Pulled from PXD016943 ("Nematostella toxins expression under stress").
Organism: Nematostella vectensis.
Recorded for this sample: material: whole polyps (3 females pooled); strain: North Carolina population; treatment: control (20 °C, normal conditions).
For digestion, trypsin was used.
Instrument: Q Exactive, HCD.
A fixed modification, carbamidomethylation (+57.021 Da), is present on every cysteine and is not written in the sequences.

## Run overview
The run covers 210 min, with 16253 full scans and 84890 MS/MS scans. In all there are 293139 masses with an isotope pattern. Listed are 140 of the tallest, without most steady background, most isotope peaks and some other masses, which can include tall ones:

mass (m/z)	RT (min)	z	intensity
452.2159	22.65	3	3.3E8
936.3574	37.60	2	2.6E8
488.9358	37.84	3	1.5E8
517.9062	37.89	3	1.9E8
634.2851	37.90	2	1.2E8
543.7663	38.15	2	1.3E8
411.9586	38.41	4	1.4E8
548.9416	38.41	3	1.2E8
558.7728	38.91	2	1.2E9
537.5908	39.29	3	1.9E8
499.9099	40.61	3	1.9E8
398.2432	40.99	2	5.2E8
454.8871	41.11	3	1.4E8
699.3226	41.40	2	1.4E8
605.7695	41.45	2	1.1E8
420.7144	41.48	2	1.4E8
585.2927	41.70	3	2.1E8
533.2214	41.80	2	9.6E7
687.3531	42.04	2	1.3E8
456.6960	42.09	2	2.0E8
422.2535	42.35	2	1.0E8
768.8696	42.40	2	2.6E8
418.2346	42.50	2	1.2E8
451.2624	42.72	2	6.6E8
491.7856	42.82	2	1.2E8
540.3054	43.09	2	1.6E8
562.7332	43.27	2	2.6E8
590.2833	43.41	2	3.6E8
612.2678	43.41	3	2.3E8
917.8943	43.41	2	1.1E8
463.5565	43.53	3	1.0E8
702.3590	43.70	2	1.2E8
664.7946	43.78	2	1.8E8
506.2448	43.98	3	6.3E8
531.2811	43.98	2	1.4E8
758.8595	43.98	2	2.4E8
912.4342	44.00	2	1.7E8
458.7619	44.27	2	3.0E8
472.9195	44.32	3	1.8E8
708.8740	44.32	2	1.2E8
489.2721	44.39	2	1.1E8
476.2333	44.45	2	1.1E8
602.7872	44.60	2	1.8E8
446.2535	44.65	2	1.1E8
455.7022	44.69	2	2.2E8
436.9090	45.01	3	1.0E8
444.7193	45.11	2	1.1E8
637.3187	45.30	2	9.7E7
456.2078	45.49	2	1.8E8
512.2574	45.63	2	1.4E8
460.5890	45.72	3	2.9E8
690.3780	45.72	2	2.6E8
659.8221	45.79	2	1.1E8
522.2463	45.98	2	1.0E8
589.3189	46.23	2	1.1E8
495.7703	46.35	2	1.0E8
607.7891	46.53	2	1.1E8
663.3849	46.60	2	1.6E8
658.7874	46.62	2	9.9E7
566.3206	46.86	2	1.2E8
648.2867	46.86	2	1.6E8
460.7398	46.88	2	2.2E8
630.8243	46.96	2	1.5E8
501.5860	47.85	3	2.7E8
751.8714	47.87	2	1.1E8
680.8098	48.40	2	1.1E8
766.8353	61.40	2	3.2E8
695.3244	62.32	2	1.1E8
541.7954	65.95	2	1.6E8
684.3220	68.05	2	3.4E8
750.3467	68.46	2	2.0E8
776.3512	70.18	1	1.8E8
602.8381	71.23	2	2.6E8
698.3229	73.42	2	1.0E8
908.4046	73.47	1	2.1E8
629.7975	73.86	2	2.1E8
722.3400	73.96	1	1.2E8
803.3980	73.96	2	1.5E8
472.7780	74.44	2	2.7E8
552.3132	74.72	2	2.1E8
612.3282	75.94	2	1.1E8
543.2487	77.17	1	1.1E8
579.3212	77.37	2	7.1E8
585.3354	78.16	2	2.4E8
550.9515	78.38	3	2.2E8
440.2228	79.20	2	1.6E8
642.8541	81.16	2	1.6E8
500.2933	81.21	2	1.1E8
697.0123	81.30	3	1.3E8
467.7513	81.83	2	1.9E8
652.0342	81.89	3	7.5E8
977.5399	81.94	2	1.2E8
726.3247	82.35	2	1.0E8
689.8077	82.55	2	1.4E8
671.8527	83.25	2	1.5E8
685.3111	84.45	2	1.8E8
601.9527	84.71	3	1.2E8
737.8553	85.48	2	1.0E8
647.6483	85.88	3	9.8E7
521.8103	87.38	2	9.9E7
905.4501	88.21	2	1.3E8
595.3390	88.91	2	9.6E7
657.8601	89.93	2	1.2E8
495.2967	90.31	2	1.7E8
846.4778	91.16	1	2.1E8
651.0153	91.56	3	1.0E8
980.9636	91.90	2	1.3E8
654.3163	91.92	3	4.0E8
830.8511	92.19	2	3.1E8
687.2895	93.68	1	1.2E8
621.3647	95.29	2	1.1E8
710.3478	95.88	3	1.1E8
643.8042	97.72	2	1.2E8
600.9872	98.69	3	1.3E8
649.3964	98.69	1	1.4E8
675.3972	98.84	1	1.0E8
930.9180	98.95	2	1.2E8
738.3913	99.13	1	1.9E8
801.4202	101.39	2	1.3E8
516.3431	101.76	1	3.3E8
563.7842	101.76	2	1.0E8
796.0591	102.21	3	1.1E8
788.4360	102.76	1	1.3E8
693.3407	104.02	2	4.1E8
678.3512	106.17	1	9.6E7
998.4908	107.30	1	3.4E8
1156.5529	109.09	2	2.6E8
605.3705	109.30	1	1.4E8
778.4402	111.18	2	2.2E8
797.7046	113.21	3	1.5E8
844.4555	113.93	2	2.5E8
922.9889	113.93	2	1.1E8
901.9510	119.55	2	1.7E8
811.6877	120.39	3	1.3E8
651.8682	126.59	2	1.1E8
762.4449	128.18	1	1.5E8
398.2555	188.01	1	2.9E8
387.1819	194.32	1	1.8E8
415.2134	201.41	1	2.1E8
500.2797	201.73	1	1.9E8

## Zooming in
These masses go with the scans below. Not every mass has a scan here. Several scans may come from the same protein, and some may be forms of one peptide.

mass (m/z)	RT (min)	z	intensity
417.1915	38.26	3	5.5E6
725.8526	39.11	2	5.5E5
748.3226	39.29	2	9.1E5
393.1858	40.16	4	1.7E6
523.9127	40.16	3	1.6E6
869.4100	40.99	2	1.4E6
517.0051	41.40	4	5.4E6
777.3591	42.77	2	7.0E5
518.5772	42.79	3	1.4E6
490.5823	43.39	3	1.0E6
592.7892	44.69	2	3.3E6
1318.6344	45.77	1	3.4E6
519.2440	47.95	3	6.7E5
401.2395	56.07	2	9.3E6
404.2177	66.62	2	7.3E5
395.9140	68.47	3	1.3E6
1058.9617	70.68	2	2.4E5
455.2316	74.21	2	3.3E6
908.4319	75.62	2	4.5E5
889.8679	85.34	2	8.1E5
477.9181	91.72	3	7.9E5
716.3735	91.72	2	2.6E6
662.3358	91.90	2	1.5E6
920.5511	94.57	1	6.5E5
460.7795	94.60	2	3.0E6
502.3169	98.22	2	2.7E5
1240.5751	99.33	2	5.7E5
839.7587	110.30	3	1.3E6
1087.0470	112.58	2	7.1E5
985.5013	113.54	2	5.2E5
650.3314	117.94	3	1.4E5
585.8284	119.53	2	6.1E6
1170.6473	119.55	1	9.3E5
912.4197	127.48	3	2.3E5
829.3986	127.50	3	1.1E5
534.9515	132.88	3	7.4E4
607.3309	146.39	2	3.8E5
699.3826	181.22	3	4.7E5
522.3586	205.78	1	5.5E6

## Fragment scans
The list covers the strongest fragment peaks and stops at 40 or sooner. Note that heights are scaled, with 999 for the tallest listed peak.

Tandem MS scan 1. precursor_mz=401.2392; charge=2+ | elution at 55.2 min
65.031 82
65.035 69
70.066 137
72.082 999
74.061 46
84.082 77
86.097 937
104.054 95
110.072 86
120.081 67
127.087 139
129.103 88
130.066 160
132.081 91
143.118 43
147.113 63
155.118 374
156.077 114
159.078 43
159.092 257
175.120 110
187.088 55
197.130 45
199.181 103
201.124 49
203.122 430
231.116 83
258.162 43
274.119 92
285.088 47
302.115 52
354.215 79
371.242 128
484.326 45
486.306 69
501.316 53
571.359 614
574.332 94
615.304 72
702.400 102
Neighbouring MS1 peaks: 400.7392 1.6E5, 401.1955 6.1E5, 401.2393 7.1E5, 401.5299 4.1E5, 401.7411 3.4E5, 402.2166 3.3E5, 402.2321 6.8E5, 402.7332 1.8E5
Interpreted peaks: y3 +VRP = 371.242, y4 +L = 484.326, y6 +AM(ox) = 702.400, y3-NH3 = 354.215, a2 = 143.118, Imm-P = 70.066, Imm-V = 72.082, Imm-L/I = 86.097, Imm-M = 104.054
Top candidate: VAM(ox)LVRP - tentative
Source protein: DED domain-containing protein (NEMVEDRAFT_v1g238813, A7RJV4), if the peptide is right

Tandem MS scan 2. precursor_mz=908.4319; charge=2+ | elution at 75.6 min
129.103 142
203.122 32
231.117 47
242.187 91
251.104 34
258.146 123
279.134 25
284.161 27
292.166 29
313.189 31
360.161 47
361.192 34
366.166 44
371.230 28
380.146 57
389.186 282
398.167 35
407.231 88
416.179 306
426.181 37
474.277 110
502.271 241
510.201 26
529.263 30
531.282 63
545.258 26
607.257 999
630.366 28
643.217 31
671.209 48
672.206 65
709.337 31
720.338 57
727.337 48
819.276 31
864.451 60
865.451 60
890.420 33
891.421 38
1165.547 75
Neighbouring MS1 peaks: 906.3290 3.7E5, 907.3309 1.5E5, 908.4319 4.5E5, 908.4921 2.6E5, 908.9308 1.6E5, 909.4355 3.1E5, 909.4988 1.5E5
Interpreted peaks: y10 = 1165.547, b2 +MV = 231.117, b3 +E = 360.161, y1-H2O = 129.103, y2-H2O = 258.146, y12-NH3(2+) = 720.338, a2 = 203.122
Top candidate: MVEYKPSQSFDLDEK - tentative
Source protein: DED domain-containing protein (NEMVEDRAFT_v1g238813, A7RJV4), if the peptide is right

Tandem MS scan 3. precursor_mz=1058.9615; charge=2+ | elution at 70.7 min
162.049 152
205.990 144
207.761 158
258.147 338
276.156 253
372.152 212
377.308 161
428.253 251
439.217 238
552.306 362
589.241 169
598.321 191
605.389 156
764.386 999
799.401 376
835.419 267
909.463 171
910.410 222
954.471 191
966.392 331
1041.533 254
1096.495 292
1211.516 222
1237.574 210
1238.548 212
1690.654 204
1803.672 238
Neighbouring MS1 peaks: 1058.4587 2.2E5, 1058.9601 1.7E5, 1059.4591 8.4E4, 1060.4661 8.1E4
Interpreted peaks: y2 +EK = 276.156, y3 +Y = 439.217, y4 +L = 552.306, y6 +PD = 764.386, y7 +A = 835.419, y9 +TC = 1096.495, y10 +D = 1211.516, y15 = 1803.672, y16(2+) +K = 966.392, b4 = 428.253, y2-H2O = 258.147
Top candidate: ALKDGECMDTCAPDLYEK isolated at M+1 - confident
Source protein: Uncharacterized protein (NEMVEDRAFT_v1g217833, A7SUV6)

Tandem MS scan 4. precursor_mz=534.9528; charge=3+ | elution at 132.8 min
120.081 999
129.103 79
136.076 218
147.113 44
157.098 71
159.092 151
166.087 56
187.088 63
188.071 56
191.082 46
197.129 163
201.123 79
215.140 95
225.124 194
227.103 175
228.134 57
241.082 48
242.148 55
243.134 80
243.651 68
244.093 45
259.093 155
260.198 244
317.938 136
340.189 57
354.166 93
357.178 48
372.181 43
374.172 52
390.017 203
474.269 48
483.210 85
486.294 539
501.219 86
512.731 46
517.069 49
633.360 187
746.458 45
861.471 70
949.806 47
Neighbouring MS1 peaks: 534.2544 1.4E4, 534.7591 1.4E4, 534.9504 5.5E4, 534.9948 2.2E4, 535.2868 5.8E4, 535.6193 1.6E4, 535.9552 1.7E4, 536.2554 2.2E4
Interpreted peaks: y1 +K = 147.113, y2 +I = 260.198, y4 +PE = 486.294, y4(2+) = 243.651, y5 +F = 633.360, y6 +L = 746.458, y7 +D = 861.471, b2 +EL = 243.134, b3 +E = 372.181, b4 +E = 501.219, y1-H2O = 129.103, b2-H2O = 225.124, b3-H2O = 354.166, b4-H2O = 483.210, a2 = 215.140, int PE = 227.103, int EE-H2O = 241.082, int QD = 244.093, int EE = 259.093, int PEI = 340.189, int LQD = 357.178, int FPE = 374.172, Imm-F = 120.081
Top candidate: ELEELQDLFPEIK - confident
Source protein: Nuclear autoantigenic sperm protein (NEMVEDRAFT_v1g245662, A7SJG6)

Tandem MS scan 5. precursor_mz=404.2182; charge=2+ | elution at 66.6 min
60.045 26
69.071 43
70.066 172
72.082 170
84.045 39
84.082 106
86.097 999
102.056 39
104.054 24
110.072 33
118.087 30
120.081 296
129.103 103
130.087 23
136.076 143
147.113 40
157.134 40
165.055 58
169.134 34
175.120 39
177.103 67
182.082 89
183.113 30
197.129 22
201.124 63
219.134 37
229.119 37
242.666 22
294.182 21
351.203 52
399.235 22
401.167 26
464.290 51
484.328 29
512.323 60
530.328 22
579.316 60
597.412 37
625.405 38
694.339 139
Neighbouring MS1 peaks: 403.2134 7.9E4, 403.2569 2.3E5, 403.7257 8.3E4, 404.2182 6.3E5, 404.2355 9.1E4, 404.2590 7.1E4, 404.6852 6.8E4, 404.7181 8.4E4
Interpreted peaks: y1 +K = 147.113, y2 +F = 294.182, y3 +G = 351.203, y4 +L = 464.290, y5 +D = 579.316, y6 +D = 694.339, b2 +ID = 229.119, y1-H2O = 129.103, y1-NH3 = 130.087, a2 = 201.124, int DDLG = 401.167, Imm-K-NH3 = 84.082, Imm-L/I = 86.097, Imm-F = 120.081
Top candidate: IDDLGFK - confident
Source protein: DED domain-containing protein (NEMVEDRAFT_v1g238813, A7RJV4)

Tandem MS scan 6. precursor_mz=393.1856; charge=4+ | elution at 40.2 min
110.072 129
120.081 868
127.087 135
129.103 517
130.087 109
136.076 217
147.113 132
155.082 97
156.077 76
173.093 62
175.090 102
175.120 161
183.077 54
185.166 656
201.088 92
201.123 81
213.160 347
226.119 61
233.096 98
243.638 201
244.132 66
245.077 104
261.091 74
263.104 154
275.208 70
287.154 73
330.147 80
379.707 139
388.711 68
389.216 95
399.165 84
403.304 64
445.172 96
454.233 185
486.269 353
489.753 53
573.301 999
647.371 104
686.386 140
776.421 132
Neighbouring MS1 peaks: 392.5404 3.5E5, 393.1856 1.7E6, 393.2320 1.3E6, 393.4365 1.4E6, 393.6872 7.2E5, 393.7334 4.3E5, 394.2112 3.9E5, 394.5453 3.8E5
Interpreted peaks: y1 +K = 147.113, y2 +K = 275.208, y3 +K = 403.304, y5 +ED = 647.371, y6 +E = 776.421, y6(2+) = 388.711, y7(2+) +M = 454.233, y8(2+) +A = 489.753, b2 +EA = 201.088, y1-H2O = 129.103, y1-NH3 = 130.087, y6-H2O(2+) = 379.707, b2-H2O = 183.077, b3-H2O = 330.147, b4-H2O = 445.172, a2 = 173.093, Imm-F = 120.081
Top candidate: EAFDEAMEEDKKK - confident
Source protein: Nuclear autoantigenic sperm protein (NEMVEDRAFT_v1g245662, A7SJG6)
Apparently also in the isolation window: VLSPVDR, 2+, precursor 393.23. Ions: y1 = 175.120, b2 = 213.160, y3 = 389.216, y4 = 486.269, y5 = 573.301, y6 = 686.386

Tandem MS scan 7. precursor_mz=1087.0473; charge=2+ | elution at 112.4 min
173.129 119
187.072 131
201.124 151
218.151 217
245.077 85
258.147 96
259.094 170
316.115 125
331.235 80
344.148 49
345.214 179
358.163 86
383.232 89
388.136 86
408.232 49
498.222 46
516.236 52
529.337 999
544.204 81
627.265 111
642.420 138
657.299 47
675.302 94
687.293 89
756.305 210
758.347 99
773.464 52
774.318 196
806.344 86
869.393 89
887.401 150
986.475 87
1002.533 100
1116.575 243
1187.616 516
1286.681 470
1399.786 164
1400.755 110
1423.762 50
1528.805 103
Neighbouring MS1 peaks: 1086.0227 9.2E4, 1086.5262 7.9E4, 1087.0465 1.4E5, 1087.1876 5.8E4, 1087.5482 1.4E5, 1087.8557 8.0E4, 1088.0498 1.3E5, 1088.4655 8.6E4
Interpreted peaks: y2 +AK = 218.151, y3 +I = 331.235, y5 +PT = 529.337, y6 +L = 642.420, y7 +M = 773.464, y9 +ND = 1002.533, y10 +N = 1116.575, y11 +A = 1187.616, y12 +V = 1286.681, y14 +EI = 1528.805, b2 +SL = 201.124, b3 +G = 258.147, b5 +EE = 516.236, b7 +EE = 774.318, b8 +I = 887.401, b9 +V = 986.475, b5-H2O = 498.222, b6-H2O = 627.265, b7-H2O = 756.305, b8-H2O = 869.393, a2 = 173.129, int GE = 187.072, int EE = 259.094, int GEE = 316.115, int PTIA = 383.232, int EEE = 388.136
Top candidate: SLGEEEEIVANNDMLPTIAK - confident
Source protein: Fibrillar collagen NC1 domain-containing protein (NEMVEDRAFT_v1g205652, A7S288)

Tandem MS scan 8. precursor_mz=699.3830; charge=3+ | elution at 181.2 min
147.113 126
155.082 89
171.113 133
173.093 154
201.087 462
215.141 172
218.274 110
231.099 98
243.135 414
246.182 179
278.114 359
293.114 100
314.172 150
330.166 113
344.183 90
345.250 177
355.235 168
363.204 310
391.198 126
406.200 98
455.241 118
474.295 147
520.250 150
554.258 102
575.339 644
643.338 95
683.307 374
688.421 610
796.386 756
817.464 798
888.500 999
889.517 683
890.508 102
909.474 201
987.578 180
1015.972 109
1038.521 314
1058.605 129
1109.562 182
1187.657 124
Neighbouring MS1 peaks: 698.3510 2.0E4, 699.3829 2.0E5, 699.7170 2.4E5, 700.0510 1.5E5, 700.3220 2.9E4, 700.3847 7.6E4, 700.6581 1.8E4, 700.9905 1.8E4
Interpreted peaks: y1 +K = 147.113, y2 +V = 246.182, y3 +V = 345.250, y4 +E = 474.295, y5 +T = 575.339, y6 +I = 688.421, y7 +E = 817.464, y8 +A = 888.500, y9 +V = 987.578, y10 +A = 1058.605, y11 +E = 1187.657, b3 +YGG = 278.114, b4 +L = 391.198, b5 +Y = 554.258, b6 +E = 683.307, b7 +I = 796.386, b8 +I = 909.474, b9 +E = 1038.521, b10 +A = 1109.562, a4 = 363.204, int GL = 171.113, int EA-CO = 173.093, int EA = 201.087, int IT = 215.141, int TE = 231.099, int EI = 243.135, int YE = 293.114, int IEA = 314.172, int TEV = 330.166, int EIT = 344.183, int LYE = 406.200
Top candidate: YGGLYEIIEAVAEITEVVK - confident
Source protein: DED domain-containing protein (NEMVEDRAFT_v1g238813, A7RJV4)

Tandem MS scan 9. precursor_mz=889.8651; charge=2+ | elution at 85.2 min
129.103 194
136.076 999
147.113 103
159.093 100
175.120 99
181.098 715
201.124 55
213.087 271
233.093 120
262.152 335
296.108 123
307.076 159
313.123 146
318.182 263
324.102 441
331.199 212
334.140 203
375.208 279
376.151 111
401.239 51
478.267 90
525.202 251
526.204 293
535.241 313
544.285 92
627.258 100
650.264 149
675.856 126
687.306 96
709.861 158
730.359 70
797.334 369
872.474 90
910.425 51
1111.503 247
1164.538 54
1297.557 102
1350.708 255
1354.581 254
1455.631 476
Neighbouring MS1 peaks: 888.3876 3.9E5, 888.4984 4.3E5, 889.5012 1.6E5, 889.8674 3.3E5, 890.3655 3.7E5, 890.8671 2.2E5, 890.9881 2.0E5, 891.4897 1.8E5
Interpreted peaks: y1 +K = 147.113, y3 +PM = 375.208, y4 +C = 535.241, y5 +D = 650.264, y6 +F = 797.334, y7 +I = 910.425, y9 +SN = 1111.503, y11 +GE = 1297.557, y12 +G = 1354.581, y13 +T = 1455.631, b2 +YC = 324.102, y1-H2O = 129.103, a2 = 296.108, Imm-Y = 136.076
Top candidate: YCTGGESNIFDCPMK - confident
Source protein: Uncharacterized protein (NEMVEDRAFT_v1g217833, A7SUV6)

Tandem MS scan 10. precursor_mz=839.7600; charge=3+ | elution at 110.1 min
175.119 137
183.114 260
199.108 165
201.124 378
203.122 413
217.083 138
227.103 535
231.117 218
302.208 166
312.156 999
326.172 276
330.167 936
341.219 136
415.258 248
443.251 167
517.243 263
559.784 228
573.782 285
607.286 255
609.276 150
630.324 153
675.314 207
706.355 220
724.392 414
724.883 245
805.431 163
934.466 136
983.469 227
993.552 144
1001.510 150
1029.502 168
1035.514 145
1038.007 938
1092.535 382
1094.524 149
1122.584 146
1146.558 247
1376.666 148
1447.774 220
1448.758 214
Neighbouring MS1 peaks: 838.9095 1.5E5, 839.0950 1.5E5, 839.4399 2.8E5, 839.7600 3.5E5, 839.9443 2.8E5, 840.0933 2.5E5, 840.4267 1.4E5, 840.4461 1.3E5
Interpreted peaks: y1 +R = 175.119, y5 = 607.286, y6 +V = 706.355, y7 +V = 805.431, y8 +E = 934.466, y9 +T = 1035.514, y10 +G = 1092.535, y18(2+) = 1038.007, b2 +IS = 201.124, b3 +E = 330.167, b4 +I = 443.251, b2-H2O = 183.114, b3-H2O = 312.156, a4 = 415.258, int PE-CO = 199.108, int SE = 217.083, int PE = 227.103
Top candidate: ISEIPEEEKEQIGTEVVEAMTR - fairly confident
Source protein: Nuclear autoantigenic sperm protein (NEMVEDRAFT_v1g245662, A7SJG6)

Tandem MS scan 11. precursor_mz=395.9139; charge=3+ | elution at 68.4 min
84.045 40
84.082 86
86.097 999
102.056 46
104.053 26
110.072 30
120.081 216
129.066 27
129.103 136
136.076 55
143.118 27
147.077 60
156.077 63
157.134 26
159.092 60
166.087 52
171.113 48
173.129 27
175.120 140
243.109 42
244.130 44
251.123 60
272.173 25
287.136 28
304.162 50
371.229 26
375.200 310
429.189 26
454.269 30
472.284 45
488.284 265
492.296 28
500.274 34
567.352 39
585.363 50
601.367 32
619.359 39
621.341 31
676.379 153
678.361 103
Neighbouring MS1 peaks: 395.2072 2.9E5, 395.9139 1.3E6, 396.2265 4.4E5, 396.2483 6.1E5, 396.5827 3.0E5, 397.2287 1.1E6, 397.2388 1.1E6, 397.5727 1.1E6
Interpreted peaks: nothing assigned
Top candidate: none found

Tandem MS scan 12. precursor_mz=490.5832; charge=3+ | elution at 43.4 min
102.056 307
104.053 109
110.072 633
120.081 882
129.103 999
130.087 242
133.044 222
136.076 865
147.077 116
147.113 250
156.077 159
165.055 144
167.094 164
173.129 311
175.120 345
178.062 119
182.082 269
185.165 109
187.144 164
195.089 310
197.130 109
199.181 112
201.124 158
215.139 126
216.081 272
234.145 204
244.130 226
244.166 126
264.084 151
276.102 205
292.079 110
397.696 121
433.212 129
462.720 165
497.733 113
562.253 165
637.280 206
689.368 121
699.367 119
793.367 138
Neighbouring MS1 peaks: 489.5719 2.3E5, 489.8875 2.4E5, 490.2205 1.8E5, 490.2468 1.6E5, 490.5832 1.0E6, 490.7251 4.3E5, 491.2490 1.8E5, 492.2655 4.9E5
Interpreted peaks: y1 +K = 147.113, y2 +S = 234.145, b6(2+) = 397.696, b7(2+) +A = 433.212, b8(2+) +E = 497.733, b9(2+) +E = 562.253, y1-H2O = 129.103, y1-NH3 = 130.087, Imm-E = 102.056, Imm-H = 110.072
Top candidate: HRLEEEAEELSK - confident
Source protein: ATP-binding cassette sub-family F member 2 (NEMVEDRAFT_v1g244883, A7SFE5)

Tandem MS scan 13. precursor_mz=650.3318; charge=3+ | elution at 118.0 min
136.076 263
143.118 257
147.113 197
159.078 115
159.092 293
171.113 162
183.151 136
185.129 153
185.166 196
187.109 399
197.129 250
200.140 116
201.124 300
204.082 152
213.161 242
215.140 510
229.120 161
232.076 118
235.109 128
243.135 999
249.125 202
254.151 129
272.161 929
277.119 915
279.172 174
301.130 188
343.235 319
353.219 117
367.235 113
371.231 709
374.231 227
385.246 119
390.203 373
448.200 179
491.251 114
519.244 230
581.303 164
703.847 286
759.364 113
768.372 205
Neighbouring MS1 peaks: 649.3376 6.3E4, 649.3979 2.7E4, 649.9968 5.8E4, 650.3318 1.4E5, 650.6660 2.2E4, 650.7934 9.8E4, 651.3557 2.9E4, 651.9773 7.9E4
Interpreted peaks: nothing assigned
Top candidate: unassigned

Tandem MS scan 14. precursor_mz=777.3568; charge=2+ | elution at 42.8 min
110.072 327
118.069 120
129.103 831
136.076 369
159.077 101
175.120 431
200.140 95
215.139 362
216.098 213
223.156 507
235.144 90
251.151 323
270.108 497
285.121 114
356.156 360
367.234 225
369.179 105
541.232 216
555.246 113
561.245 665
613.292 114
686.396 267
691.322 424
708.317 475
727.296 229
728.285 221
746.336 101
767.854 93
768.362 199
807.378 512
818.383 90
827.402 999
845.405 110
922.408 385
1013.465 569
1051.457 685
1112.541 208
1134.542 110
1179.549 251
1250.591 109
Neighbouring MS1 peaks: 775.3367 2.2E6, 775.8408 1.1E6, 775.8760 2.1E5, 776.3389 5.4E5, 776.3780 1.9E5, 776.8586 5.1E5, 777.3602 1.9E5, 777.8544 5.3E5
Interpreted peaks: y1 +R = 175.120, y9 = 827.402, y11 +GE = 1013.465, y12 +V = 1112.541, y15(2+) +PGD = 691.322, b3 +GDP = 270.108, b6 +GDV = 541.232, b8 +GE = 727.296, int PGDV = 369.179, int PGDVGE = 555.246
Top candidate: GDPGDVGEPGEAGPSGR - fairly confident
Source protein: Fibrillar collagen NC1 domain-containing protein (NEMVEDRAFT_v1g205652, A7S288)

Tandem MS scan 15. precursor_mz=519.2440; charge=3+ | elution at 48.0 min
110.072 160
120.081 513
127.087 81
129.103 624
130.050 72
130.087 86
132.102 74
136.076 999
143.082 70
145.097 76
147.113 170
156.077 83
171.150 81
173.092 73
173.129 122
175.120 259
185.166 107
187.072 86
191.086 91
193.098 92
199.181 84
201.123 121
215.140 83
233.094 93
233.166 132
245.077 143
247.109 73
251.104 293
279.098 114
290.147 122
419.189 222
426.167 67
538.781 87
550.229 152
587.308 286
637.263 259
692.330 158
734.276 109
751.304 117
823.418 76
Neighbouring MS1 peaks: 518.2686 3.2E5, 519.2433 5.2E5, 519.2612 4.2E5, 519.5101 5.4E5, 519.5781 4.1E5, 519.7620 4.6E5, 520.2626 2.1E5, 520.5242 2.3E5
Interpreted peaks: y1 +R = 175.120, y2 +D = 290.147, y3 +E = 419.189, y4 +M = 550.229, y5 +S = 637.263, y6 +N = 751.304, b6 = 692.330, y6-NH3 = 734.276, Imm-Y = 136.076
Top candidate: IKDGYDLNSMEDR - confident
Source protein: DED domain-containing protein (NEMVEDRAFT_v1g238813, A7RJV4)

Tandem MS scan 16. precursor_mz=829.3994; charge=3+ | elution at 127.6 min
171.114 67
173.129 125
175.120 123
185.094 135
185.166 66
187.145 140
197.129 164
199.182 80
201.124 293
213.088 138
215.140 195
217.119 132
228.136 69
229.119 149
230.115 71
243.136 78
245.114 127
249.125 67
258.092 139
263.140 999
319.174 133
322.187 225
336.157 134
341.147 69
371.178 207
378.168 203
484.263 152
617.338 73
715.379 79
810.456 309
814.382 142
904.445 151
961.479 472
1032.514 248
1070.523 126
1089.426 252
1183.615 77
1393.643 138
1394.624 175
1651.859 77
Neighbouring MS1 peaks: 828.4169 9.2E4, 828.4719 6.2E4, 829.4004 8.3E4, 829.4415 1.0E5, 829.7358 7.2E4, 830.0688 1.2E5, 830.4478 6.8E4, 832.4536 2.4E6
Interpreted peaks: y1 +R = 175.120, y2 +F = 322.187, y6 = 814.382, y8 +CD = 1089.426, b2 +VE = 229.119, b9 = 1070.523, b10 +L = 1183.615, a2 = 201.124, int ETF = 378.168
Top candidate: VEVLRGDDWLTICDETFDFR - fairly confident
Source protein: Uncharacterized protein (NEMVEDRAFT_v1g217833, A7SUV6)

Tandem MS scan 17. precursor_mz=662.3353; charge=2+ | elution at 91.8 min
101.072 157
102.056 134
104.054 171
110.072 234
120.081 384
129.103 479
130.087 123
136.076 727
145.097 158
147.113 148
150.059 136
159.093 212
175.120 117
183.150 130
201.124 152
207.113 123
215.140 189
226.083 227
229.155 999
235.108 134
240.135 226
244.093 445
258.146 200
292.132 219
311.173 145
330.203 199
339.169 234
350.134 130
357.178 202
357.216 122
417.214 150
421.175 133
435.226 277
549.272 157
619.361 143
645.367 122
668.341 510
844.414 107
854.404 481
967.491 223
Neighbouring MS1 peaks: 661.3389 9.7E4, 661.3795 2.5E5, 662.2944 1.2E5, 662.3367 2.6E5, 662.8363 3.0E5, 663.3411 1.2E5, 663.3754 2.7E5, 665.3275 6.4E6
Interpreted peaks: y1 +K = 147.113, y6 = 668.341, y8 +GE = 854.404, y9 +L = 967.491, b2 +EN = 244.093, b3 +L = 357.178, y1-H2O = 129.103, y1-NH3 = 130.087, b2-H2O = 226.083, b3-H2O = 339.169, a1 = 102.056, Imm-F = 120.081, Imm-Y = 136.076
Top candidate: ENLLGEPGYGFK - fairly confident
Source protein: Short-chain specific acyl-CoA dehydrogenase, mitochondrial (NEMVEDRAFT_v1g179716, A7RMA8)

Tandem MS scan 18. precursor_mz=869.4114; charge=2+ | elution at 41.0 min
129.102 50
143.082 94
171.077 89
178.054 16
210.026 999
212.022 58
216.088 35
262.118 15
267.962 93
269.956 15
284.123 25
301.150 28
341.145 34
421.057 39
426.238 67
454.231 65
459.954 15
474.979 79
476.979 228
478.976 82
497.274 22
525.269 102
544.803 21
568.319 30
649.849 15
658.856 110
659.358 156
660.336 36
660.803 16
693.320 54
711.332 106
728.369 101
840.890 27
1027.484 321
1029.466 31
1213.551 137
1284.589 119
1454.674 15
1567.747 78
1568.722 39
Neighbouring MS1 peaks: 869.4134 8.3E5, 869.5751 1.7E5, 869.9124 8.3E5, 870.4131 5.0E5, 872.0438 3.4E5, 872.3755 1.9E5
Interpreted peaks: y7 = 728.369, y10 +P(ox)GE = 1027.484, y12 +GE = 1213.551, y13 +A = 1284.589, y15 +GL = 1454.674, y16 +P(ox) = 1567.747, y17(2+) +P(ox) = 840.890, b2 +GP(ox) = 171.077, b3 +P(ox) = 284.123, b4 +G = 341.145, b5 +L = 454.231, b6 +A = 525.269, b8 +GE = 711.332, b8-H2O = 693.320, a2 = 143.082, a5 = 426.238, a6 = 497.274
Top candidate: GP(ox)P(ox)GLAGEP(ox)GEP(ox)GTQGPR - doubtful
Source protein: Fibrillar collagen NC1 domain-containing protein (NEMVEDRAFT_v1g205652, A7S288), if the peptide is right

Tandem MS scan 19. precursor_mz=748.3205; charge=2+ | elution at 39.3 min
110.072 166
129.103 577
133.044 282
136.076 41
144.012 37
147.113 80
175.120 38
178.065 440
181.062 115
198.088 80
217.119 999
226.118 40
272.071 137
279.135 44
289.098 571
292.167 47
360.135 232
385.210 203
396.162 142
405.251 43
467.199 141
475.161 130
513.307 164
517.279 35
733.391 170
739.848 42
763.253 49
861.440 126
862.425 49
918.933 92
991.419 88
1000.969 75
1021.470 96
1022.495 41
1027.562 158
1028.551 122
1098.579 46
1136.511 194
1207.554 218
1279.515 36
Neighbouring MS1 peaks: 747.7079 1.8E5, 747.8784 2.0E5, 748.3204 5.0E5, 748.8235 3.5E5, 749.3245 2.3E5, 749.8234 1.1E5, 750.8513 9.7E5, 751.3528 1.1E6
Interpreted peaks: y2 +PT = 217.119, y4 +PA = 385.210, y5 +K = 513.307, y7 +GY = 733.391, y9 +GA = 861.440, y10 +C = 1021.470, y11 +D = 1136.511, y12 +A = 1207.554, b2 +CQ = 289.098, b3 +A = 360.135, b4 +D = 475.161, b7 +CGA = 763.253, b12 = 1279.515, b2-NH3 = 272.071, a1 = 133.044, int YK = 292.167, Imm-Y = 136.076
Top candidate: CQADCGAGYKPAPT - confident
Source protein: Uncharacterized protein (NEMVEDRAFT_v1g217833, A7SUV6)

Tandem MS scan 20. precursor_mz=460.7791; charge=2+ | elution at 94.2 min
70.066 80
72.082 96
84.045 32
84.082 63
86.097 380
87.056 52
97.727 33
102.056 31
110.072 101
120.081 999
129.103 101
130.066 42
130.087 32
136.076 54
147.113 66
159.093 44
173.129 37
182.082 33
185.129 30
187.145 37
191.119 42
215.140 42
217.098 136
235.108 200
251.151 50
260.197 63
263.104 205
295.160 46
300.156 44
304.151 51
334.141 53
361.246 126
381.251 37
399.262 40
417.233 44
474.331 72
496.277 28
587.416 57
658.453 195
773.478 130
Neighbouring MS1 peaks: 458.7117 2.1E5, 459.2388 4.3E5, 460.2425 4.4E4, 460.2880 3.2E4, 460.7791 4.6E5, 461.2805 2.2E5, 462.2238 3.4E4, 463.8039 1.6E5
Interpreted peaks: y1 +K = 147.113, y2 +L = 260.197, y3 +T = 361.246, y4 +I = 474.331, y5 +L = 587.416, y6 +A = 658.453, y7 +D = 773.478, b2 +FD = 263.104, b3 +A = 334.141, y1-H2O = 129.103, y1-NH3 = 130.087, a2 = 235.108, int AL = 185.129, int IT-CO = 187.145, int IT = 215.140, int DAL = 300.156, int ALIT = 399.262, Imm-K-NH3 = 84.082, Imm-L/I = 86.097, Imm-F = 120.081
Top candidate: FDALITLK - confident
Source protein: Gelsolin-like domain-containing protein (NEMVEDRAFT_v1g98719, A7RZ87)

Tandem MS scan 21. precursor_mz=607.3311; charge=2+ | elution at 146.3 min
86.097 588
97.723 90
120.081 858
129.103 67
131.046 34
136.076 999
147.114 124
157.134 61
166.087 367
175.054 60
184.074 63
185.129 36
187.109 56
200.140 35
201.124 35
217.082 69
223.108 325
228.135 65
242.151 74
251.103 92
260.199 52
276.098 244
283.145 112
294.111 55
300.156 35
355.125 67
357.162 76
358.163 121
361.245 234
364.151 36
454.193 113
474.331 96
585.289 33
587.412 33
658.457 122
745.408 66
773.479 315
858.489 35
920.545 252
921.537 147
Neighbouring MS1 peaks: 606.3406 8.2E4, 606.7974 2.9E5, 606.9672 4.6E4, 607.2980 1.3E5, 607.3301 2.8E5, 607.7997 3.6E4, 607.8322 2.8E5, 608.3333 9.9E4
Against scan 20, this peptide measures about 293.10 Da heavier. Recurring here: that scan's y1, y2, y3, y4, y5, y6 and y7.
Interpreted peaks: y1 +K = 147.114, y2 +L = 260.199, y3 +T = 361.245, y4 +I = 474.331, y5 +L = 587.412, y6 +A = 658.457, y7 +D = 773.479, y8 +F = 920.545, b1 +(carb)-S = 131.046, b2 +Y = 294.111, y1-H2O = 129.103, b2-H2O = 276.098, int AL-CO = 157.134, int AL = 185.129, int DAL = 300.156, Imm-L/I = 86.097, Imm-F = 120.081, Imm-Y = 136.076
Top candidate: (carb)-SYFDALITLK - fairly confident
Source protein: Gelsolin-like domain-containing protein (NEMVEDRAFT_v1g98719, A7RZ87)

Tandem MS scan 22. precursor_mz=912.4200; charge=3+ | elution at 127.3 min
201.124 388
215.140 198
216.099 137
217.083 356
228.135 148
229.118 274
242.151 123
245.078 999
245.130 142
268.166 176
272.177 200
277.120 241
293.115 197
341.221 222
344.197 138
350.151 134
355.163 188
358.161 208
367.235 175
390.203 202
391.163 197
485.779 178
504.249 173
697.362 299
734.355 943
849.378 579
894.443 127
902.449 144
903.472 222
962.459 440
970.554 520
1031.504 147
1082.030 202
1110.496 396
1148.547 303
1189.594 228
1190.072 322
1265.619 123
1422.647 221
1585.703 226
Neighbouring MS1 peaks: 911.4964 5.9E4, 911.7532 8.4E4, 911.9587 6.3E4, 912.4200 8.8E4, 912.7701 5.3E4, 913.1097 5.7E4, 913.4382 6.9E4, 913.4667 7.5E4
Interpreted peaks: y7 = 734.355, y8 +D = 849.378, y9 +I = 962.459, y10 +W = 1148.547, b2 +DL = 229.118, b9 = 1110.496, b13 = 1422.647, b14 +Y = 1585.703, a2 = 201.124, int SGA = 216.099
Top candidate: DLFAFHSEYPSGAYWIDPNMGSTK isolated at M+2 - fairly confident
Source protein: Fibrillar collagen NC1 domain-containing protein (NEMVEDRAFT_v1g205652, A7S288)

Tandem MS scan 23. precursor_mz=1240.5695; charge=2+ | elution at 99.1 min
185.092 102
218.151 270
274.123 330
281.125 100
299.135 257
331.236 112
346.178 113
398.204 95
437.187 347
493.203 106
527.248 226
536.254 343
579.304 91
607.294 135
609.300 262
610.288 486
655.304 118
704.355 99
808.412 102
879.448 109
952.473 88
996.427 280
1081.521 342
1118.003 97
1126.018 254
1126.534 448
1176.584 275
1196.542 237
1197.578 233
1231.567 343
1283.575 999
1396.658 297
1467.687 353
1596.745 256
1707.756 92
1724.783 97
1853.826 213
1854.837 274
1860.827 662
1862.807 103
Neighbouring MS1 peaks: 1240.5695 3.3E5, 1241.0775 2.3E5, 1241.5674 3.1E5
Interpreted peaks: y2 +AK = 218.151, y3 +I = 331.236, y6 +DEE = 704.355, y8 +TF = 952.473, y9 +E = 1081.521, y10 +D = 1196.542, y11 +S = 1283.575, y12 +I = 1396.658, y13 +A = 1467.687, y14 +E = 1596.745, y15 +Q = 1724.783, y16 +E = 1853.826, y20(2+) = 1126.018, b11 = 1197.578, y15-NH3 = 1707.756, b6-H2O = 609.300, b6-NH3 = 610.288, b9-NH3 = 996.427, parent-H2O(2+) = 1231.567, int PS = 185.092, int PSN-H2O = 281.125, int PSN = 299.135, int PSNV = 398.204, int PSNVE = 527.248, int PSNVEQ = 655.304, y16 isotope = 1854.837
Top candidate: QTPSNVEQEAISDETFDEEIAK - fairly confident
Source protein: Nuclear autoantigenic sperm protein (NEMVEDRAFT_v1g245662, A7SJG6)

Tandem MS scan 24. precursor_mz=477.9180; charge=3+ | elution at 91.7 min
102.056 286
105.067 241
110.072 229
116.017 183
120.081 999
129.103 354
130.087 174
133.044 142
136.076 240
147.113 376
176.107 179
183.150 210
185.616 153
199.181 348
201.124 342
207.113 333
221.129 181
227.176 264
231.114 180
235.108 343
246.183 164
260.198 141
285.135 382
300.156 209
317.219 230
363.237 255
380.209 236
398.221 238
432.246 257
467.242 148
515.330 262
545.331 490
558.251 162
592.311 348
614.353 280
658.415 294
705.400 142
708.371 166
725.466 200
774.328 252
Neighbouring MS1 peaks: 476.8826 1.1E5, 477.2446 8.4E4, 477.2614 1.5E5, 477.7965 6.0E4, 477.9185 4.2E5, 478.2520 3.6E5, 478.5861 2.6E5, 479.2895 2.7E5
Interpreted peaks: y1 +K = 147.113, y2 +V = 246.183, y3 +A = 317.219, y4 +D = 432.246, y5 +L = 545.331, y6 +I = 658.415, b2 +HF = 285.135, b3 +I = 398.221, b4 +C = 558.251, b6 +SE = 774.328, y1-H2O = 129.103, y1-NH3 = 130.087, b3-H2O = 380.209, int IL-CO = 199.181, int IL = 227.176, int LDA = 300.156, Imm-E = 102.056, Imm-H = 110.072, Imm-F = 120.081, Imm-C(cam) = 133.044
Top candidate: HFICSEILDAVK - confident
Source protein: Nuclear autoantigenic sperm protein (NEMVEDRAFT_v1g245662, A7SJG6)

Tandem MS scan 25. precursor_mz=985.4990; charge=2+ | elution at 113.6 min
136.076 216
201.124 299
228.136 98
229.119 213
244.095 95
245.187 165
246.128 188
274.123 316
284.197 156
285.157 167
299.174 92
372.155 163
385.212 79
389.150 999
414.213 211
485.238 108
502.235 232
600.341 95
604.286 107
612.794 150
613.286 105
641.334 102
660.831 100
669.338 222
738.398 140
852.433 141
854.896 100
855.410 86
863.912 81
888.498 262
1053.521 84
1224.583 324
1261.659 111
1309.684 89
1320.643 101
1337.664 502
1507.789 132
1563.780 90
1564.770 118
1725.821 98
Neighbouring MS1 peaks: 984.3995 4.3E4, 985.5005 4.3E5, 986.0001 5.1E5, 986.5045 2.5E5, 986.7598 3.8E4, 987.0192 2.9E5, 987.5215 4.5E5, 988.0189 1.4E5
Interpreted peaks: y13 = 1507.789, Imm-Y = 136.076
Top candidate: YNGQPIYAELSPVTDFR - tentative
Source protein: Uncharacterized protein (NEMVEDRAFT_v1g113937, A7SD33), if the peptide is right

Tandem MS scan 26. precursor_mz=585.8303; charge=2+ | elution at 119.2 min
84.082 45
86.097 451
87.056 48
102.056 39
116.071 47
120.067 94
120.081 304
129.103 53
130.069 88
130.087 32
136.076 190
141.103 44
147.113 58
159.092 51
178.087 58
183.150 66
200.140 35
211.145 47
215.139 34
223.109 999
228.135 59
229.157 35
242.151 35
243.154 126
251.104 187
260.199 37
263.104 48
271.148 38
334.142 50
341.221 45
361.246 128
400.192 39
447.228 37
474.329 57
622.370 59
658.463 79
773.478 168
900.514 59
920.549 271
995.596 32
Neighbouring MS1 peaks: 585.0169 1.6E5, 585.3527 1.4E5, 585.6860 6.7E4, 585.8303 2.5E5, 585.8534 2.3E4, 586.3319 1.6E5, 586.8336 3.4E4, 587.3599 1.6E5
Compared with scan 21, this peptide measures about 43.00 Da lighter. The peaks in common include that scan's y1, y2, y3, y4, y7 and y8. Moved by the same mass: that scan's b2 to 251.104.
Interpreted peaks: y1 +K = 147.113, y2 +L = 260.199, y3 +T = 361.246, y4 +I = 474.329, y7 +DAL = 773.478, y8 +F = 920.549, b2 +SY = 251.104, y1-H2O = 129.103, y1-NH3 = 130.087, a2 = 223.109, int IT = 215.139, int FD = 263.104, int FDA = 334.142, int FDAL = 447.228, Imm-K-NH3 = 84.082, Imm-L/I = 86.097, Imm-F = 120.081, Imm-Y = 136.076
Top candidate: SYFDALITLK - confident
Source protein: Gelsolin-like domain-containing protein (NEMVEDRAFT_v1g98719, A7RZ87)

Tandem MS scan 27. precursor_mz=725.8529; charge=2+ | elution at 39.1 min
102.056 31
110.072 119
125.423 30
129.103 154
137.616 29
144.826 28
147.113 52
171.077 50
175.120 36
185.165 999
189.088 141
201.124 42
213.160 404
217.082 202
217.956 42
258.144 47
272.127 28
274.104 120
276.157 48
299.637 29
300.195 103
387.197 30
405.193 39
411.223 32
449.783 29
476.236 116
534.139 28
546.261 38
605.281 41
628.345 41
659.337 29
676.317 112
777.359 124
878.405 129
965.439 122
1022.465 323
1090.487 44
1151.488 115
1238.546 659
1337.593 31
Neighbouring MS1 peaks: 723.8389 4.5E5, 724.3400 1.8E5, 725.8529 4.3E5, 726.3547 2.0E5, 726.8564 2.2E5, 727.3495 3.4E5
Interpreted peaks: y1 +K = 147.113, y2 +E = 276.157, y3 +E = 405.193, y4 +A = 476.236, y5 +E = 605.281, y6 +A = 676.317, y7 +T = 777.359, y8 +T = 878.405, y9 +S = 965.439, y10 +G = 1022.465, y11 +E = 1151.488, y12 +S = 1238.546, y13 +V = 1337.593, b2 +LV = 213.160, b3 +S = 300.195, y1-H2O = 129.103, y2-H2O = 258.144, b4-H2O = 411.223, a2 = 185.165, int ST-H2O = 171.077, int ST = 189.088, int SE = 217.082, int SEG = 274.104, Imm-E = 102.056
Top candidate: LVSEGSTTAEAEEK - confident
Source protein: Biogenesis of lysosome-related organelles complex 1 subunit 2 (bloc1s2, A7RZS0)

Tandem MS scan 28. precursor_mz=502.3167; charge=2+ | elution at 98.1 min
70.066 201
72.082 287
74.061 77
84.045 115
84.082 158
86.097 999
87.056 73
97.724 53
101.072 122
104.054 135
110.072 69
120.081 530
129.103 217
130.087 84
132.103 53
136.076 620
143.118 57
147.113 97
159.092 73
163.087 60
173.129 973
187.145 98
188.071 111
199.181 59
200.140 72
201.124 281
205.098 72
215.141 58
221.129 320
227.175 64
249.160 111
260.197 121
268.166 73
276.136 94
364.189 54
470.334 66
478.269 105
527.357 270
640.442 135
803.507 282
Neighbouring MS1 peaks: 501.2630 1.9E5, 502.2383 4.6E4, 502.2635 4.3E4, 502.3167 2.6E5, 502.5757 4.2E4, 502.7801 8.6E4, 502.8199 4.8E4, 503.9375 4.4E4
Interpreted peaks: y1 +K = 147.113, y2 +L = 260.197, y4 +PI = 470.334, y5 +G = 527.357, y6 +L = 640.442, y7 +Y = 803.507, b2 +SL = 201.124, b3 +Y = 364.189, y1-H2O = 129.103, y1-NH3 = 130.087, a2 = 173.129, int IL-CO = 199.181, int IL = 227.175, int LGP = 268.166, Imm-P = 70.066, Imm-K-NH3 = 84.082, Imm-L/I = 86.097, Imm-Y = 136.076
Top candidate: SLYLGPILK - confident
Source protein: Short-chain specific acyl-CoA dehydrogenase, mitochondrial (NEMVEDRAFT_v1g179716, A7RMA8)

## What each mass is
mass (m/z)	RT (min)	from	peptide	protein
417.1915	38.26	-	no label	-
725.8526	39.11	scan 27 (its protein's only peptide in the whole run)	LVSEGSTTAEAEEK	bloc1s2 (rests on one peptide)
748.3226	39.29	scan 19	CQADCGAGYKPAPT	Uncharacterized protein (A7SUV6)
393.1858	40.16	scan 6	EAFDEAMEEDKKK	Nuclear autoantigenic sperm protein (A7SJG6)
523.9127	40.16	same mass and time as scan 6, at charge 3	EAFDEAMEEDKKK	Nuclear autoantigenic sperm protein (A7SJG6)
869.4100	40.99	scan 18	GP(ox)P(ox)GLAGEP(ox)GEP(ox)GTQGPR (only a guess)	Fibrillar collagen NC1 domain-containing protein (A7S288), if the peptide is right
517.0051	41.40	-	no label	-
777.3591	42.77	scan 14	GDPGDVGEPGEAGPSGR	Fibrillar collagen NC1 domain-containing protein (A7S288)
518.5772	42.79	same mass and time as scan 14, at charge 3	GDPGDVGEPGEAGPSGR	Fibrillar collagen NC1 domain-containing protein (A7S288)
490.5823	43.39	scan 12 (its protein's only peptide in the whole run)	HRLEEEAEELSK	ATP-binding cassette sub-family F member 2 (A7SFE5) (rests on one peptide)
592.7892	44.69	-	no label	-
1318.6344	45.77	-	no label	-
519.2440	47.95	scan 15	IKDGYDLNSMEDR	DED domain-containing protein (A7RJV4)
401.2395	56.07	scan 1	VAM(ox)LVRP (only a guess)	DED domain-containing protein (A7RJV4), if the peptide is right
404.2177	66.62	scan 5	IDDLGFK	DED domain-containing protein (A7RJV4)
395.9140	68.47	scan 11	no label	-
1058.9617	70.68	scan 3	ALKDGECMDTCAPDLYEK isolated at M+1	Uncharacterized protein (A7SUV6)
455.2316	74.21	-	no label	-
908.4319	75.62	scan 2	MVEYKPSQSFDLDEK (uncertain)	DED domain-containing protein (A7RJV4), if the peptide is right
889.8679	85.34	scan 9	YCTGGESNIFDCPMK	Uncharacterized protein (A7SUV6)
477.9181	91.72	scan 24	HFICSEILDAVK	Nuclear autoantigenic sperm protein (A7SJG6)
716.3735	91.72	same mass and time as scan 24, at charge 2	HFICSEILDAVK	Nuclear autoantigenic sperm protein (A7SJG6)
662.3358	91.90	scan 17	ENLLGEPGYGFK	Short-chain specific acyl-CoA dehydrogenase, mitochondrial (A7RMA8)
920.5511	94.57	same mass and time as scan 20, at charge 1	FDALITLK	Gelsolin-like domain-containing protein (A7RZ87)
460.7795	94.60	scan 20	FDALITLK	Gelsolin-like domain-containing protein (A7RZ87)
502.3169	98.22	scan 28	SLYLGPILK	Short-chain specific acyl-CoA dehydrogenase, mitochondrial (A7RMA8)
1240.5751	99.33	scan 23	QTPSNVEQEAISDETFDEEIAK	Nuclear autoantigenic sperm protein (A7SJG6)
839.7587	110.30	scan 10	ISEIPEEEKEQIGTEVVEAMTR	Nuclear autoantigenic sperm protein (A7SJG6)
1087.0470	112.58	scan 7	SLGEEEEIVANNDMLPTIAK	Fibrillar collagen NC1 domain-containing protein (A7S288)
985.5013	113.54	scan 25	YNGQPIYAELSPVTDFR (uncertain)	Uncharacterized protein (A7SD33), if the peptide is right
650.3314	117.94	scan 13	no label	-
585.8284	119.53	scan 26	SYFDALITLK	Gelsolin-like domain-containing protein (A7RZ87)
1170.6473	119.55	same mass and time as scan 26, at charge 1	SYFDALITLK	Gelsolin-like domain-containing protein (A7RZ87)
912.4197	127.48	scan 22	DLFAFHSEYPSGAYWIDPNMGSTK isolated at M+2	Fibrillar collagen NC1 domain-containing protein (A7S288)
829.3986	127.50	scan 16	VEVLRGDDWLTICDETFDFR	Uncharacterized protein (A7SUV6)
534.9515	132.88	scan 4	ELEELQDLFPEIK	Nuclear autoantigenic sperm protein (A7SJG6)
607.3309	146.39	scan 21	(carb)-SYFDALITLK	Gelsolin-like domain-containing protein (A7RZ87)
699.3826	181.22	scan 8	YGGLYEIIEAVAEITEVVK	DED domain-containing protein (A7RJV4)
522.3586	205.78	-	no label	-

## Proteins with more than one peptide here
- Scans 3, 9, 16 and 19: 4 peptides of Uncharacterized protein (NEMVEDRAFT_v1g217833, A7SUV6). These scans cover residues 370-389, 425-439, 562-579 and 858-871 of its 1002 residues.
- Scans 4, 6, 10, 23 and 24: 5 peptides of Nuclear autoantigenic sperm protein (NEMVEDRAFT_v1g245662, A7SJG6). These scans cover residues 7-28, 36-47, 141-175 and 340-352 of its 449 residues.
- Scans 5, 8 and 15: 3 peptides of DED domain-containing protein (NEMVEDRAFT_v1g238813, A7RJV4). These scans cover residues 352-358, 390-408 and 490-502 of its 595 residues. Scans 1 and 2 may belong here too.
- Scans 7, 14 and 22: 3 peptides of Fibrillar collagen NC1 domain-containing protein (NEMVEDRAFT_v1g205652, A7S288). These scans cover residues 182-198, 1143-1162 and 1190-1213 of its 1448 residues. Scan 18 may belong here too.
- Scans 17 and 28: 2 peptides of Short-chain specific acyl-CoA dehydrogenase, mitochondrial (NEMVEDRAFT_v1g179716, A7RMA8). These scans cover residues 128-136 and 258-269 of its 419 residues.
- Scans 20, 21 and 26: 2 peptides of Gelsolin-like domain-containing protein (NEMVEDRAFT_v1g98719, A7RZ87). These scans cover residues 144-153 of its 371 residues.